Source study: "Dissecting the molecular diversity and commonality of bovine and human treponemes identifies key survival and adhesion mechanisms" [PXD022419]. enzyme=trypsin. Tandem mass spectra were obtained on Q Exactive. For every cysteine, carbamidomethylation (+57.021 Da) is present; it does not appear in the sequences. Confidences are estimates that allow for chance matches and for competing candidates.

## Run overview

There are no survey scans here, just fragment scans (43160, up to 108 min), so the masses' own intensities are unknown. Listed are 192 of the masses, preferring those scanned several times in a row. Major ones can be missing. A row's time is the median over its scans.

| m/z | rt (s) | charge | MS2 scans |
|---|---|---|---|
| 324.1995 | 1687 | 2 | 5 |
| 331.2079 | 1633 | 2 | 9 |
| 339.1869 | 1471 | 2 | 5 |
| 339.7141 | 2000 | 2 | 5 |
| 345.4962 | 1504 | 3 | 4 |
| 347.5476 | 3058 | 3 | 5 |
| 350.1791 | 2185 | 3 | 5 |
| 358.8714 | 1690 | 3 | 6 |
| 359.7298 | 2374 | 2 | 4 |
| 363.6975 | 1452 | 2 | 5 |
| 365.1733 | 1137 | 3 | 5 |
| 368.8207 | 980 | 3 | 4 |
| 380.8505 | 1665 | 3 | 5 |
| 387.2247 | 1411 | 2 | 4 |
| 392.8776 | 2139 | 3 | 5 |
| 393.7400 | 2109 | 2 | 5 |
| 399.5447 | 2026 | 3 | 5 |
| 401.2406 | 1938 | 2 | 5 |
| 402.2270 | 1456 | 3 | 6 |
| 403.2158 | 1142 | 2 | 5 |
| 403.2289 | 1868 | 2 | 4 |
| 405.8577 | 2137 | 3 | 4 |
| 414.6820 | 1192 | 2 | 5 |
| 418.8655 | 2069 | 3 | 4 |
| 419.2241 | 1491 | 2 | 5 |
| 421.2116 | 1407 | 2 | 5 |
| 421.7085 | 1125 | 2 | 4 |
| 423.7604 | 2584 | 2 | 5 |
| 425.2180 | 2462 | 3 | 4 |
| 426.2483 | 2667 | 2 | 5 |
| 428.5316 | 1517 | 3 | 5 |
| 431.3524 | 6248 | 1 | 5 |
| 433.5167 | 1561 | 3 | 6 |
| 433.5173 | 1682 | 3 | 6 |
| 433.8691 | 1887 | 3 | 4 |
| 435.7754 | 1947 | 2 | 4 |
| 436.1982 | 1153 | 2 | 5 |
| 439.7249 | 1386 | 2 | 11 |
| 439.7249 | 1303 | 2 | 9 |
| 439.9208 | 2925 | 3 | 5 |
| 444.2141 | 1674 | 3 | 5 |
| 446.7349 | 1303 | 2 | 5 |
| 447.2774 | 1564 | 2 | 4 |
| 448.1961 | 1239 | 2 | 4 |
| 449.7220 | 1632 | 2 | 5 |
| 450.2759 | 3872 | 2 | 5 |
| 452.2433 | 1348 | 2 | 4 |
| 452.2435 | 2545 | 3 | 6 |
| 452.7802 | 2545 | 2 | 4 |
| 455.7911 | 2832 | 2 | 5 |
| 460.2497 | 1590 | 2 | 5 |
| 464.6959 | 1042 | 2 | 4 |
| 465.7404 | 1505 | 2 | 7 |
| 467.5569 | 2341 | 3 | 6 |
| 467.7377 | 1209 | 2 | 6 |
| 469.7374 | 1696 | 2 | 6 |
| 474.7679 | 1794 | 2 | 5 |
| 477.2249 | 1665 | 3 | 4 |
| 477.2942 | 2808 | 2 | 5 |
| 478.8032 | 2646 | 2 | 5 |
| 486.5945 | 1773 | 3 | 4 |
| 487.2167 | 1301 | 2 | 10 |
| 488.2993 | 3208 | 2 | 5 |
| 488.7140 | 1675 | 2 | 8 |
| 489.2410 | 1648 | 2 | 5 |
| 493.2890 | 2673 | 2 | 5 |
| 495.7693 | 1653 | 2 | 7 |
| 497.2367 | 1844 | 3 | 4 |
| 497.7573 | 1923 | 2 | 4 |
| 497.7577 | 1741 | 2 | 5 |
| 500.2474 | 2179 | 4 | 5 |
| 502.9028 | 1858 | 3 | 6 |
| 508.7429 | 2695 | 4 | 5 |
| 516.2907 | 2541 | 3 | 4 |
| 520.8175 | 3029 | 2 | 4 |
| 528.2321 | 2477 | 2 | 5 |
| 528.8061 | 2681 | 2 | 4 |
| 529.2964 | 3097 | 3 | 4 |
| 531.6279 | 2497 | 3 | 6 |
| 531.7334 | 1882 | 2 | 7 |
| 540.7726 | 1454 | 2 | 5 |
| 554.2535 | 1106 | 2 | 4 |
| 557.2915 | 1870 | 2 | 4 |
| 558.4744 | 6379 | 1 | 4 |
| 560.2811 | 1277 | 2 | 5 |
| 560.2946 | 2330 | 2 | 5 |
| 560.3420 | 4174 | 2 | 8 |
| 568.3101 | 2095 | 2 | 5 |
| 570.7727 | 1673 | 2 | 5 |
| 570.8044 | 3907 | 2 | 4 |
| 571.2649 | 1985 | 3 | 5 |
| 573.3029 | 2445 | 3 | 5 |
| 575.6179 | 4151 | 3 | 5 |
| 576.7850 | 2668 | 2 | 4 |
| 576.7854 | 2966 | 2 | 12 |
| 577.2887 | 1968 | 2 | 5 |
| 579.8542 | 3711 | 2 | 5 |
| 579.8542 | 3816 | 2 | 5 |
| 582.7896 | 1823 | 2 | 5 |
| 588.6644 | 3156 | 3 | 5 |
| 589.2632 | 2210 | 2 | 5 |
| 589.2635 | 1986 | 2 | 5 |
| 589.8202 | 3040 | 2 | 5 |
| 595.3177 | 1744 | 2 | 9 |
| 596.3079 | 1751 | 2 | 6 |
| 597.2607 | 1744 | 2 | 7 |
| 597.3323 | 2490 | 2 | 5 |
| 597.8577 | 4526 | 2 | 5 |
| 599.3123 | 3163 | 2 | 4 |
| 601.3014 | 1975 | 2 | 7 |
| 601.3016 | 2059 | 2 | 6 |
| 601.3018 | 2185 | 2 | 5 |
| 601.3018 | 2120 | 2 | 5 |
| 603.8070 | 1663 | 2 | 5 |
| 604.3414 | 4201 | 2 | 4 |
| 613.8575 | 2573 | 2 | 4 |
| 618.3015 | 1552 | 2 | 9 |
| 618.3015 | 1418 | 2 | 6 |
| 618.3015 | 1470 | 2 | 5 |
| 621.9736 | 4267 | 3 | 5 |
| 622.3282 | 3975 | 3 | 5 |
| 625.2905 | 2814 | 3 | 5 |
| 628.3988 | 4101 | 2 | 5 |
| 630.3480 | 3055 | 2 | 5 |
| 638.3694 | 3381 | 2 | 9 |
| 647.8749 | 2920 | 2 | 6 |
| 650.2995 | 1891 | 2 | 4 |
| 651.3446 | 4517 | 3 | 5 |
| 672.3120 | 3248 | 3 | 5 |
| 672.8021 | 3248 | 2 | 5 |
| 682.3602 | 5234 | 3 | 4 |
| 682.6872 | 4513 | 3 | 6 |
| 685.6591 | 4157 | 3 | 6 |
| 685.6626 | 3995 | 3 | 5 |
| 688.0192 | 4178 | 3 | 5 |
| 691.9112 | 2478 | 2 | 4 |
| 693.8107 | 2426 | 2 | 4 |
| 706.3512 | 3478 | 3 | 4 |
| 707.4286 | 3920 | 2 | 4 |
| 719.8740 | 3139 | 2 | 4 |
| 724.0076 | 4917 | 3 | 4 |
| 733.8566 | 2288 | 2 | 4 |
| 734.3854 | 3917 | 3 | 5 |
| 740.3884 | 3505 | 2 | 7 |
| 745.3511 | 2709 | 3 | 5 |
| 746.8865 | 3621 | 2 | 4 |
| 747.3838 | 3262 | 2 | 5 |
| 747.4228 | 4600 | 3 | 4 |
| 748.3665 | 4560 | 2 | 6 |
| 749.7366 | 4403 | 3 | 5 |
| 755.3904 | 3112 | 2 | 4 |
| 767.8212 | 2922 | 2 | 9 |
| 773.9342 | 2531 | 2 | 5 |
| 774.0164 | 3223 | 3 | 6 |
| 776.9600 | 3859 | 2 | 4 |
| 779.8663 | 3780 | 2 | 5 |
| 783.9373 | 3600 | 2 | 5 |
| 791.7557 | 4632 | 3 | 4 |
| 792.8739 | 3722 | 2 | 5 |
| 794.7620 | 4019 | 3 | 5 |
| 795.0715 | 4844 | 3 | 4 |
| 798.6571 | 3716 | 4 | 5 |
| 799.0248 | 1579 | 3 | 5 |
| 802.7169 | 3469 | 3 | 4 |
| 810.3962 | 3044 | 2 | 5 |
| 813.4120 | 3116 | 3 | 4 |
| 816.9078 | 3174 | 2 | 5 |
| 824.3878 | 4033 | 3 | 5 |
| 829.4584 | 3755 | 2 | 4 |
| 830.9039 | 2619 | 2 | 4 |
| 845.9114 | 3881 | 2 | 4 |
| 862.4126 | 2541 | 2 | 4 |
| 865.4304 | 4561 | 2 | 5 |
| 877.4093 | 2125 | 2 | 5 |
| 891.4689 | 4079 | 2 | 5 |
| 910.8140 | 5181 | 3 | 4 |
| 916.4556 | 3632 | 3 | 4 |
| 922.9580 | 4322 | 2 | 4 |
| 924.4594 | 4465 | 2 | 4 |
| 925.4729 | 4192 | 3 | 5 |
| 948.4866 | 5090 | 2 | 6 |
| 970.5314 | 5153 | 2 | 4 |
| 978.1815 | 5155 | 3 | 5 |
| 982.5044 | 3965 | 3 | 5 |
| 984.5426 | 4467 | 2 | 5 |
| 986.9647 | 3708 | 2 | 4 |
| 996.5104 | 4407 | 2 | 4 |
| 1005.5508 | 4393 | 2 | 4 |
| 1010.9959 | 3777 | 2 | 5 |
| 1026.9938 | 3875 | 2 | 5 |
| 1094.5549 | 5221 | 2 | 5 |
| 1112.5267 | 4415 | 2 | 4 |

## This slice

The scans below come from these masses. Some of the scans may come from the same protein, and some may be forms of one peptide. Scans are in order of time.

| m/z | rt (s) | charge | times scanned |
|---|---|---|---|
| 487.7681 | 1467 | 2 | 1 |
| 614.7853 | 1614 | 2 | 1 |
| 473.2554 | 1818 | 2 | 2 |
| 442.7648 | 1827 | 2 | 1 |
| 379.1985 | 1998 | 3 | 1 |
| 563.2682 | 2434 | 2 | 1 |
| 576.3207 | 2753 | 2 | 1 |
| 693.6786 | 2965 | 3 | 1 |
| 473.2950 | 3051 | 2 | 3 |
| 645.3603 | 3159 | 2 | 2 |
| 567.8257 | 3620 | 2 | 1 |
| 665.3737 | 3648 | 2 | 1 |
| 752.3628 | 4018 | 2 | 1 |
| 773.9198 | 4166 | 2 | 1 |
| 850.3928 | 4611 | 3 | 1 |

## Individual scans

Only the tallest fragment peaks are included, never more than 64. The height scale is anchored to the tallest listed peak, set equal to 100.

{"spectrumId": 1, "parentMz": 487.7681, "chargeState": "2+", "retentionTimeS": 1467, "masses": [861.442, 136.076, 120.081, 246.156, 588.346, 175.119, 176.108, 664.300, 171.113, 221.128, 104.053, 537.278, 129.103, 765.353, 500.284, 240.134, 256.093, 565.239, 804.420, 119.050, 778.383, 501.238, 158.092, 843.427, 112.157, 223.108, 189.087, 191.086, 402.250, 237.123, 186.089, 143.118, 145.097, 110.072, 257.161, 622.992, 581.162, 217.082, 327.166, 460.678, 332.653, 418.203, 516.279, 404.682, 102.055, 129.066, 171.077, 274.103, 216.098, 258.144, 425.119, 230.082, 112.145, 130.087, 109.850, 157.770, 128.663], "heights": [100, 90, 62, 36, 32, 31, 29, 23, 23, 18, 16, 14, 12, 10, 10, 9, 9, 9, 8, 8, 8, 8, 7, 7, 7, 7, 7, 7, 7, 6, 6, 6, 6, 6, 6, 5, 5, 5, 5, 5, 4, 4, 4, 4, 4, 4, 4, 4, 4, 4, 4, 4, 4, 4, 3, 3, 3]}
Peak assignments: 102.055: imm. E; 143.118: a2; 158.092: y1-NH3; 171.113: b2; 175.119: y1; 216.098: int(SGA); 240.134: b3-H2O; 256.093: int(GSE-H2O); 257.161: y2-NH3; 258.144: b3; 274.103: int(GSE); 402.250: y4; 588.346: y6; 804.420: y8; 843.427: y9-H2O; 861.442: y9
Best hit: IGSEVSGAVR (very high)
From: Uncharacterized protein (TPE_0884, S5ZTA8, Treponema pedis)

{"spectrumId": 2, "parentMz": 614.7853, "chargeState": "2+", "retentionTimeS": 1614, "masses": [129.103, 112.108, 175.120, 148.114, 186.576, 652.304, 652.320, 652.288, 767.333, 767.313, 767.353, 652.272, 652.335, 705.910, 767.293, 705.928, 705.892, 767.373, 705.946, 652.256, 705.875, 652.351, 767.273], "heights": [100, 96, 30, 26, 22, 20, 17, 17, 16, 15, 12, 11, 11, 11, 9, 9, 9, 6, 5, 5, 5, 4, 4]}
Peak assignments: 175.120: y1; 652.304: y5; 767.333: y6
Best hit: KGEFDAYENR (high)
From: Uncharacterized protein (TPE_0884, S5ZTA8, Treponema pedis)

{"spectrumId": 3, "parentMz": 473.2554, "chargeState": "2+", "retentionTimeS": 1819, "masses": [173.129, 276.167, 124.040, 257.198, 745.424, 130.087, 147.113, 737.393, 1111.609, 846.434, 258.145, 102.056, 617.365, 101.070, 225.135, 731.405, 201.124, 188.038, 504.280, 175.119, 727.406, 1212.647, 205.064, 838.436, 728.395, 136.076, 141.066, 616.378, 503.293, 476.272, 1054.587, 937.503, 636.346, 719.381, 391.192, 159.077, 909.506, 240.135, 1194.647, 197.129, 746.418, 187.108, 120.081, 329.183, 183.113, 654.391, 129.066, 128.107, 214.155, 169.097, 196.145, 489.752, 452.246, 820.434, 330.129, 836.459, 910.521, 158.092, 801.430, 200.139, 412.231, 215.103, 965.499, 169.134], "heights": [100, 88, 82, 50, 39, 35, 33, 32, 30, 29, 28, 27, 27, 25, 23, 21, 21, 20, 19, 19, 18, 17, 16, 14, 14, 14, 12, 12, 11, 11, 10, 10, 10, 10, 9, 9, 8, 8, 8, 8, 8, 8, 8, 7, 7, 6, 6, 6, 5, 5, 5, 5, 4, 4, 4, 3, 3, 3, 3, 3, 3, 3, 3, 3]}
Peak assignments: 158.092: y1-NH3; 175.119: y1; 187.108: a2; 215.103: b2; 330.129: b3; 503.293: y4; 616.378: y5; 731.405: y6; 846.434: y7
Best hit: VDDLNTLR (high)
From: Uncharacterized protein (TPE_0884, S5ZTA8, Treponema pedis)
Probable second peptide in the scan: TVQIIDTR, 2+, precursor 473.27. Ions: 201.124: b2; 276.167: y2; 329.183: b3; 391.192: y3; 504.280: y4; 617.365: y5; 745.424: y6

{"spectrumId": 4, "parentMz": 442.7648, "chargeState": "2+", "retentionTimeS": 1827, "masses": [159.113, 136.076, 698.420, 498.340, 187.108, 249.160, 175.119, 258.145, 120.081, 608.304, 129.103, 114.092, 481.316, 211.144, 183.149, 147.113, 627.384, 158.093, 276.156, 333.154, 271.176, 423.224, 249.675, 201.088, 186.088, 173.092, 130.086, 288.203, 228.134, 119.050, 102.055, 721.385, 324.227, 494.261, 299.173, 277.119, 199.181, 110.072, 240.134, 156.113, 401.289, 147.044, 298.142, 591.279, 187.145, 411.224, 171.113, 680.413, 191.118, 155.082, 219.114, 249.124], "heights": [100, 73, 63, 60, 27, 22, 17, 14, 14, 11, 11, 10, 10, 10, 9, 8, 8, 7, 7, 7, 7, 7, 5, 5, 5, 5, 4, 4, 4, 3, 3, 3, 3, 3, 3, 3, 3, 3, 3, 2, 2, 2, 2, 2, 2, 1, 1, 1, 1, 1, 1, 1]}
Peak assignments: none made
Best hit: no reliable match

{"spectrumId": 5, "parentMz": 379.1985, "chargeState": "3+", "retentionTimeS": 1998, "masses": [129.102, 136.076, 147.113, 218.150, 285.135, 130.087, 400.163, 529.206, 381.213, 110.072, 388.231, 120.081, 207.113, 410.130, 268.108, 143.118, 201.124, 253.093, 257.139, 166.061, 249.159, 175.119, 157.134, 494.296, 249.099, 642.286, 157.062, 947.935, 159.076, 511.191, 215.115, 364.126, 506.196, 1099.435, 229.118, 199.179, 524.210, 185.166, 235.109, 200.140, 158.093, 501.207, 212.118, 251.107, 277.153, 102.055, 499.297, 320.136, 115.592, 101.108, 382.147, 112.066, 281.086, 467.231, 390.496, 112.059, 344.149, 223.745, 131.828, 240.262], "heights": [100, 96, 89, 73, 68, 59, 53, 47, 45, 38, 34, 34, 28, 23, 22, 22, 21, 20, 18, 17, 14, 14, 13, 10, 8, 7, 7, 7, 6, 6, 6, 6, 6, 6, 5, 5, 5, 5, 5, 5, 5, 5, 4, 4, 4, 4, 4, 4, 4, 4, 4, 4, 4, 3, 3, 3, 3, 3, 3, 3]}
Peak assignments: 101.108: imm. K; 102.055: imm. E; 110.072: imm. H; 120.081: imm. F; 129.102: y1-H2O; 130.087: y1-NH3; 136.076: imm. Y; 147.113: y1; 200.140: y2-H2O; 201.124: y2-NH3; 207.113: int(YA-CO); 218.150: y2; 235.109: int(YA); 249.159: int(IY-CO); 253.093: int(HD); 257.139: a2; 277.153: int(IY); 285.135: b2; 381.213: y3; 382.147: b3-H2O; 400.163: b3; 494.296: y4; 501.207: a4; 511.191: b4-H2O; 529.206: b4; 642.286: b5
Best hit: FHDEIIYAK (very high)
From: Uncharacterized protein (TPE_0884, S5ZTA8, Treponema pedis)

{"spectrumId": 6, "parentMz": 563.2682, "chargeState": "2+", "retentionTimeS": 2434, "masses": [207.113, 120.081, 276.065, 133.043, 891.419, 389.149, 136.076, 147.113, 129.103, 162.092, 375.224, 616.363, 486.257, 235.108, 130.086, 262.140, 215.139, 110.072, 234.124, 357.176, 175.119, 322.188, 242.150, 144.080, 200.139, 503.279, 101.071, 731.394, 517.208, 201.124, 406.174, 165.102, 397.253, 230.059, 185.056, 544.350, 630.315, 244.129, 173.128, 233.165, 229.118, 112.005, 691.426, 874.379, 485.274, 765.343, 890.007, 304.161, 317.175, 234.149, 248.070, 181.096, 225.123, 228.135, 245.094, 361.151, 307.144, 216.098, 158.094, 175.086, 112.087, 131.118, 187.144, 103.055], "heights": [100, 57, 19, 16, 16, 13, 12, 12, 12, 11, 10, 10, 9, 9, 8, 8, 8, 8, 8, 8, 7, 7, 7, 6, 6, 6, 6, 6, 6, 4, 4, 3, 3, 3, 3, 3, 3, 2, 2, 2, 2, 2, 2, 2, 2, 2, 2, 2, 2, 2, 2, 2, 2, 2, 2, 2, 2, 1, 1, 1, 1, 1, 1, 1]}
Peak assignments: 101.071: imm. Q; 120.081: imm. F; 129.103: y1-H2O; 130.086: y1-NH3; 133.043: imm. C(cam); 147.113: y1; 201.124: int(DL-CO); 207.113: a2; 229.118: int(DL); 235.108: b2; 242.150: int(LQ); 244.129: y2-H2O; 248.070: int(CD-CO); 262.140: y2; 276.065: int(CD); 357.176: int(DLQ); 375.224: y3; 389.149: int(CDL); 485.274: y4-H2O; 486.257: y4-NH3; 503.279: y4; 517.208: int(CDLQ); 616.363: y5; 731.394: y6; 891.419: y7
Best hit: SFCDLQLDK (very high)
From: Uncharacterized protein (TPE_0884, S5ZTA8, Treponema pedis)

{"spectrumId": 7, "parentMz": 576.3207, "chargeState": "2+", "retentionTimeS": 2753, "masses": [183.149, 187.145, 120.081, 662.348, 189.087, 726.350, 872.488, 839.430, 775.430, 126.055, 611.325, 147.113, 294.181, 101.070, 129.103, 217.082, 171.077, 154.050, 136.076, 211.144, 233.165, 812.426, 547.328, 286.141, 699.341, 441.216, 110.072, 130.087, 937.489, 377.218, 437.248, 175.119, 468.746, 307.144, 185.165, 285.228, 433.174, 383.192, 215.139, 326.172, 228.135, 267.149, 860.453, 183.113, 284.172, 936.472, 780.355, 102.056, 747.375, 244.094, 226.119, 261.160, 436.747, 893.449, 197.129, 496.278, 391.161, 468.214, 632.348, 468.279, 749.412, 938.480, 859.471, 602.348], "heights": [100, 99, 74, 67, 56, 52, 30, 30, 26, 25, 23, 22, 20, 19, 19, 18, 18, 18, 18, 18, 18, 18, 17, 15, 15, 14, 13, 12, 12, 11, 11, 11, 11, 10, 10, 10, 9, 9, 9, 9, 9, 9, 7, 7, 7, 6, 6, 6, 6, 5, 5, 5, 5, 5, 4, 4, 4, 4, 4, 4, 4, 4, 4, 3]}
Peak assignments: 101.070: imm. Q; 120.081: imm. F; 129.103: y1-H2O; 130.087: y1-NH3; 147.113: y1; 187.145: a2; 197.129: b2-H2O; 215.139: b2; 391.161: int(FDQ); 602.348: y5; 749.412: y6; 937.489: y8
Best hit: TLSTFDQLVK (high)
From: Uncharacterized protein (TPE_0884, S5ZTA8, Treponema pedis)

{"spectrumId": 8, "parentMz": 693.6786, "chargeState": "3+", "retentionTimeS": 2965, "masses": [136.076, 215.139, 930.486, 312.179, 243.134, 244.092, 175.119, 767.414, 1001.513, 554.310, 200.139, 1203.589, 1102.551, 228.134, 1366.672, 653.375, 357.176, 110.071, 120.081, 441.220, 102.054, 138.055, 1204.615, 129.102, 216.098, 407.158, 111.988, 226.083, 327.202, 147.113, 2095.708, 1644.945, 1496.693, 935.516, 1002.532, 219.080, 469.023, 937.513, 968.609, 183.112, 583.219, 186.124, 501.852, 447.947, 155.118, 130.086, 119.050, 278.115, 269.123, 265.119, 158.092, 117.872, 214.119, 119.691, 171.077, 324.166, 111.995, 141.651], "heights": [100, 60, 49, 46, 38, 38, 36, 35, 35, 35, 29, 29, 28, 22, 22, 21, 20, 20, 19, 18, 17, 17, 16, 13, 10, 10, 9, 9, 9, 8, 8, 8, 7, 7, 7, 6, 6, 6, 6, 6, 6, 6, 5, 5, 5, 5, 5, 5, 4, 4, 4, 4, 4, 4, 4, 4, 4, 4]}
Peak assignments: 102.054: imm. E; 110.071: imm. H; 136.076: imm. Y; 158.092: y1-NH3; 175.119: y1; 186.124: int(NV-CO); 200.139: int(NL-CO); 214.119: int(NV); 215.139: a2; 216.098: int(EN-CO); 226.083: int(EN-H2O); 228.134: int(NL); 243.134: b2; 244.092: int(EN); 265.119: int(YT); 278.115: int(YN); 312.179: y2; 327.202: int(NVL); 357.176: b3; 407.158: int(NEY); 441.220: y3; 554.310: y4; 653.375: y5; 767.414: y6; 930.486: y7; 1001.513: y8; 1102.551: y9; 1366.672: y11
Best hit: IENLNEYTTAYNVLEHR (very high)
From: Uncharacterized protein (TPE_0884, S5ZTA8, Treponema pedis)

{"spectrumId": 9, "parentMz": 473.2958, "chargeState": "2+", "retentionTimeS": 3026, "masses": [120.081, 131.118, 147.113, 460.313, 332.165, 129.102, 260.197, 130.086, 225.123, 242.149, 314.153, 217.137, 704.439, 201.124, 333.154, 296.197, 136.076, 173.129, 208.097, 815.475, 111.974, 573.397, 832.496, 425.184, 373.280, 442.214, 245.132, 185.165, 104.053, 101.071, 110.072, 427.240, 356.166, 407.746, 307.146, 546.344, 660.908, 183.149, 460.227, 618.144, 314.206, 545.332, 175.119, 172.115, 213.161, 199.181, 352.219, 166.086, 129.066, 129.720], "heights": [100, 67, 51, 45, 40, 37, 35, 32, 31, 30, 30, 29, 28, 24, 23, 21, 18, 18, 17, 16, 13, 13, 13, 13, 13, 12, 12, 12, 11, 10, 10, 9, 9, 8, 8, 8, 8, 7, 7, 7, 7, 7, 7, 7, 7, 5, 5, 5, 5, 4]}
Peak assignments: 101.071: imm. Q; 104.053: imm. M; 129.102: y1-H2O; 130.086: y1-NH3; 147.113: y1; 225.123: b2-NH3; 242.149: b2; 260.197: y2; 296.197: int(ISL-H2O); 314.153: int(MIS-H2O); 314.206: int(ISL); 332.165: int(MIS); 356.166: b3-NH3; 373.280: y3; 407.746: y7-H2O²⁺; 460.313: y4; 573.397: y5; 704.439: y6; 815.475: y7-NH3; 832.496: y7
Best hit: IQMISLLK (very high)
From: Uncharacterized protein (TPE_0884, S5ZTA8, Treponema pedis)

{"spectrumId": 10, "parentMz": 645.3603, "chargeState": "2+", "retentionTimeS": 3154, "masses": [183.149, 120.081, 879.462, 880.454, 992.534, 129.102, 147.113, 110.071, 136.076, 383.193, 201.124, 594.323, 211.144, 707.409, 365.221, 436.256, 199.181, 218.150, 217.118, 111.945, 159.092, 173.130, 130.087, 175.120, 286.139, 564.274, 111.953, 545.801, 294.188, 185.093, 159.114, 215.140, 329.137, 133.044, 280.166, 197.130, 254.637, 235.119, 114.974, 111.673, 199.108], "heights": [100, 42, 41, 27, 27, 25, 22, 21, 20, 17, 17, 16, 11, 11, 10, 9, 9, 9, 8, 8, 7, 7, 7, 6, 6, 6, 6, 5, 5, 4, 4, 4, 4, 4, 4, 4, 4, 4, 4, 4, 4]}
Peak assignments: 120.081: imm. F; 129.102: y1-H2O; 130.087: y1-NH3; 147.113: y1; 173.130: a2; 183.149: int(PI-CO); 185.093: int(SP); 201.124: b2; 211.144: int(PI); 218.150: y2; 280.166: b3-H2O; 286.139: int(IGD); 365.221: y3; 383.193: int(PIGD); 436.256: y4; 594.323: y6; 707.409: y7; 879.462: y9; 992.534: y10
Best hit: LSPIGDIGTAFAK (very high)
From: Uncharacterized protein (TPE_0884, S5ZTA8, Treponema pedis)

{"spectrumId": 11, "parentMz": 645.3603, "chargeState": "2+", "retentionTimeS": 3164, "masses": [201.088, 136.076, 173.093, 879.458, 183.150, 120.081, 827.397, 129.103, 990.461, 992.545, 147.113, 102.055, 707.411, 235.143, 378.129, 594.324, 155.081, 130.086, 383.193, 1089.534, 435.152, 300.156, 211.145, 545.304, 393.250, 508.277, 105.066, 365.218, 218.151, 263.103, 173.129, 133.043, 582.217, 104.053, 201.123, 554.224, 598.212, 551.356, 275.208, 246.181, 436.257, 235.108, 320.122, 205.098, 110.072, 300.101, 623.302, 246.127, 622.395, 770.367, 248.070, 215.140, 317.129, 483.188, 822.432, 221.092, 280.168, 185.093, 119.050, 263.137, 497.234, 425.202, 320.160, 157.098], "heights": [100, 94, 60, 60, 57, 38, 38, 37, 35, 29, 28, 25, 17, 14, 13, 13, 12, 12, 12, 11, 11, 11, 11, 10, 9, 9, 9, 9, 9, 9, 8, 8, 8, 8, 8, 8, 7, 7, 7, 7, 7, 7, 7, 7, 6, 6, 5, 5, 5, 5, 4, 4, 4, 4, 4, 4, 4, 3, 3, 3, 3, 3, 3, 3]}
The same precursor as scan 10 and at about the same time. The peaks in common include scan 10's y1, y2, y3, y4, y6, y7, y9 and y10.
Peak assignments: 120.081: imm. F; 129.103: y1-H2O; 130.086: y1-NH3; 147.113: y1; 173.129: a2; 201.123: b2; 218.151: y2; 280.168: b3-H2O; 320.160: int(TAF); 365.218: y3; 383.193: int(PIGD); 393.250: b4-H2O; 436.257: y4; 545.304: y11²⁺; 594.324: y6; 707.411: y7; 822.432: y8; 879.458: y9; 992.545: y10
Best hit: LSPIGDIGTAFAK (very high)
From: Uncharacterized protein (TPE_0884, S5ZTA8, Treponema pedis)
Probable second peptide in the scan: AEVYGFDDFVK, 2+, precursor 645.31. Ions: 201.088: b2; 246.181: y2; 300.156: b3; 508.277: y4; 623.302: y5; 827.397: y7; 990.461: y8; 1089.534: y9

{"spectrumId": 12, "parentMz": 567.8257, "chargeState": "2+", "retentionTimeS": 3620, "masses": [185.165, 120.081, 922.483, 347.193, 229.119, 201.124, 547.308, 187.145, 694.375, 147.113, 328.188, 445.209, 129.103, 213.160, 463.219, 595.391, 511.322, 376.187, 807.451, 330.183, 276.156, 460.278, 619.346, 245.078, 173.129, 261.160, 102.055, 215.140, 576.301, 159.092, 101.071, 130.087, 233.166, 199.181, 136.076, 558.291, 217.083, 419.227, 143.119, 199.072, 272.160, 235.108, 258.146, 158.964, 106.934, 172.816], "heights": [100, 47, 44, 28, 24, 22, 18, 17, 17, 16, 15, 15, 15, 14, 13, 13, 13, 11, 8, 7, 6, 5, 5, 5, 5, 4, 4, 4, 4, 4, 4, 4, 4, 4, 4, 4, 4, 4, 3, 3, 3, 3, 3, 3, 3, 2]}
Peak assignments: 102.055: imm. E; 120.081: imm. F; 129.103: y1-H2O; 130.087: y1-NH3; 147.113: y1; 173.129: int(SL-CO); 185.165: a2; 201.124: int(SL); 213.160: b2; 229.119: int(ID); 233.166: int(LF-CO); 235.108: int(FS); 258.146: y2-H2O; 261.160: int(LF); 272.160: int(SLA); 276.156: y2; 328.188: b3; 347.193: y3; 376.187: int(DLF); 419.227: int(FSLA); 460.278: y4; 463.219: int(DLFS); 547.308: y5; 694.375: y6; 807.451: y7; 922.483: y8
Best hit: VIDLFSLAEK (very high)
From: Uncharacterized protein (TPE_0884, S5ZTA8, Treponema pedis)

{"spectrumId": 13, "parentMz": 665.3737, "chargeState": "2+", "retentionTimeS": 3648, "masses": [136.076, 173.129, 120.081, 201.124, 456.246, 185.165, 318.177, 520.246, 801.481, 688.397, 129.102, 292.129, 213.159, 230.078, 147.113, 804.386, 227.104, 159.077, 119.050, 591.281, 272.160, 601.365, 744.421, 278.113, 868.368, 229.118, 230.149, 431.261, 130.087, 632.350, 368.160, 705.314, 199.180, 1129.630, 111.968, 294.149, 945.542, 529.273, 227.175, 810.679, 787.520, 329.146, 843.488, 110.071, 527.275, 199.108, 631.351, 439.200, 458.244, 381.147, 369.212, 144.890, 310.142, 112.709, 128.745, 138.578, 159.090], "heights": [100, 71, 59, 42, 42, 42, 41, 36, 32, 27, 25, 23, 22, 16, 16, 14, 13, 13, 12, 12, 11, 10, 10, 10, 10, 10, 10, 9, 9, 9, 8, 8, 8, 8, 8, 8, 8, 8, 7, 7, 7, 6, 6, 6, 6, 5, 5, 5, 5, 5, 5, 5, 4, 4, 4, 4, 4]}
Peak assignments: 129.102: y1-H2O; 130.087: y1-NH3; 147.113: y1; 173.129: a2; 201.124: b2; 318.177: y4; 329.146: int(DNV); 431.261: y5; 601.365: y7; 688.397: y8; 801.481: y9
Best hit: SIDNVLSGIIGGGK (very high)
From: Uncharacterized protein (TPE_0884, S5ZTA8, Treponema pedis)

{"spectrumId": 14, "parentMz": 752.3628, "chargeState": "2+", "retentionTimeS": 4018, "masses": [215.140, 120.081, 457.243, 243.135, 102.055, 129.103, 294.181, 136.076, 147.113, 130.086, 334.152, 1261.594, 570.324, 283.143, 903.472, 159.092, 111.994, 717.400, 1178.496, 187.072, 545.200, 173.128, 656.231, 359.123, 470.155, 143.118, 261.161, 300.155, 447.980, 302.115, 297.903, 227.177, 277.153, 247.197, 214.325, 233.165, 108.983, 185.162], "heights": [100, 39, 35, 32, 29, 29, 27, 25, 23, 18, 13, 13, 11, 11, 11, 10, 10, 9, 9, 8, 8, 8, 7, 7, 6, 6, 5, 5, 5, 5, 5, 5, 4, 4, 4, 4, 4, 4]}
Peak assignments: 102.055: imm. E; 120.081: imm. F; 129.103: y1-H2O; 130.086: y1-NH3; 136.076: imm. Y; 147.113: y1; 159.092: imm. W; 187.072: int(EG); 215.140: a2; 233.165: int(FI-CO); 243.135: b2; 261.161: int(FI); 277.153: y2-NH3; 294.181: y2; 300.155: b3; 302.115: int(DW); 334.152: int(WF); 359.123: int(GGED); 457.243: y3; 570.324: y4; 717.400: y5; 903.472: y6; 1261.594: y10
Best hit: IEGGEDWFIYFK (very high)
From: Uncharacterized protein (TPE_0884, S5ZTA8, Treponema pedis)

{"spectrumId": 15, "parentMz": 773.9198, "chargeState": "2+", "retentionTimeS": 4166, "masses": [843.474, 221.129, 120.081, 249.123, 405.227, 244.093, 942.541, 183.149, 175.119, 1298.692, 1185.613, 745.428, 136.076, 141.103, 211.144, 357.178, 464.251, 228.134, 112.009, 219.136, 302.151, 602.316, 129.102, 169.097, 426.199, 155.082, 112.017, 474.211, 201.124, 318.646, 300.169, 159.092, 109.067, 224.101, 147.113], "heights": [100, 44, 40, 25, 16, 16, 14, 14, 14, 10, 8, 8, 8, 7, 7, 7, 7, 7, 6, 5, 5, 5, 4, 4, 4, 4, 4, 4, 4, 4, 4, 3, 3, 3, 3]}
Peak assignments: 120.081: imm. F; 175.119: y1; 183.149: int(PL-CO); 211.144: int(PL); 221.129: a2; 228.134: int(IN); 244.093: int(NE); 249.123: b2; 357.178: int(INE); 405.227: y3; 843.474: y7; 942.541: y8; 1185.613: y10
Best hit: TFINEVPLLDMVR (very high)
From: Uncharacterized protein (TPE_0884, S5ZTA8, Treponema pedis)

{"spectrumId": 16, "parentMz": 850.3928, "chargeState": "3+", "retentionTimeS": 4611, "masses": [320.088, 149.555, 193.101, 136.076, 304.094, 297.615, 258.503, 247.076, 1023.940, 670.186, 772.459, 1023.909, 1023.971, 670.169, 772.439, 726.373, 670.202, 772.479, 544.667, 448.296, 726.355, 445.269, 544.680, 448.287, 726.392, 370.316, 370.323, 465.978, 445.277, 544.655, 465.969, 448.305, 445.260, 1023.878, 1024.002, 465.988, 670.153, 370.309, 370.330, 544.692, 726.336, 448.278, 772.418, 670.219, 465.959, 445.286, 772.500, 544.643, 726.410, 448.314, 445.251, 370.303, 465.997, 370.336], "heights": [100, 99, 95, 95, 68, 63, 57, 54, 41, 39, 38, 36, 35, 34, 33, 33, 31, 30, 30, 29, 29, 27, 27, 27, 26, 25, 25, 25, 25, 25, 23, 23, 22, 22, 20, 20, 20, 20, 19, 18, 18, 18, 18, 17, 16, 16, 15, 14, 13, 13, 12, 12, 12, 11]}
Peak assignments: none made
Best hit: no peptide assigned

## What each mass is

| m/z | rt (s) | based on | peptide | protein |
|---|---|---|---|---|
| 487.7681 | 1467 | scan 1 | IGSEVSGAVR | Uncharacterized protein (S5ZTA8) |
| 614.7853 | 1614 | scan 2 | KGEFDAYENR | Uncharacterized protein (S5ZTA8) |
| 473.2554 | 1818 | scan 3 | VDDLNTLR | Uncharacterized protein (S5ZTA8) |
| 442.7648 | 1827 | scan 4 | unassigned | - |
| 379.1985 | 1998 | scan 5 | FHDEIIYAK | Uncharacterized protein (S5ZTA8) |
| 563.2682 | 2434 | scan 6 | SFCDLQLDK | Uncharacterized protein (S5ZTA8) |
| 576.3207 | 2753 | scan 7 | TLSTFDQLVK | Uncharacterized protein (S5ZTA8) |
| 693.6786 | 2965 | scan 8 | IENLNEYTTAYNVLEHR | Uncharacterized protein (S5ZTA8) |
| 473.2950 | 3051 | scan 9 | IQMISLLK | Uncharacterized protein (S5ZTA8) |
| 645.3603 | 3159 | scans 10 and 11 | LSPIGDIGTAFAK | Uncharacterized protein (S5ZTA8) |
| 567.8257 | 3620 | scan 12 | VIDLFSLAEK | Uncharacterized protein (S5ZTA8) |
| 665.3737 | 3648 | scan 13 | SIDNVLSGIIGGGK | Uncharacterized protein (S5ZTA8) |
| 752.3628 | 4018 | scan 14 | IEGGEDWFIYFK | Uncharacterized protein (S5ZTA8) |
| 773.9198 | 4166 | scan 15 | TFINEVPLLDMVR | Uncharacterized protein (S5ZTA8) |
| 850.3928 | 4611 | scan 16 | unassigned | - |

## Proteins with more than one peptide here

- Scans 1, 2, 3, 5, 6, 7, 8, 9, 10, 11, 12, 13, 14 and 15: 13 peptides of Uncharacterized protein (TPE_0884, S5ZTA8, Treponema pedis). These scans cover residues 4-13, 171-180, 214-222, 303-315, 328-339, 364-379, 429-468, 507-520, 541-549 and 555-564 of its 570 residues.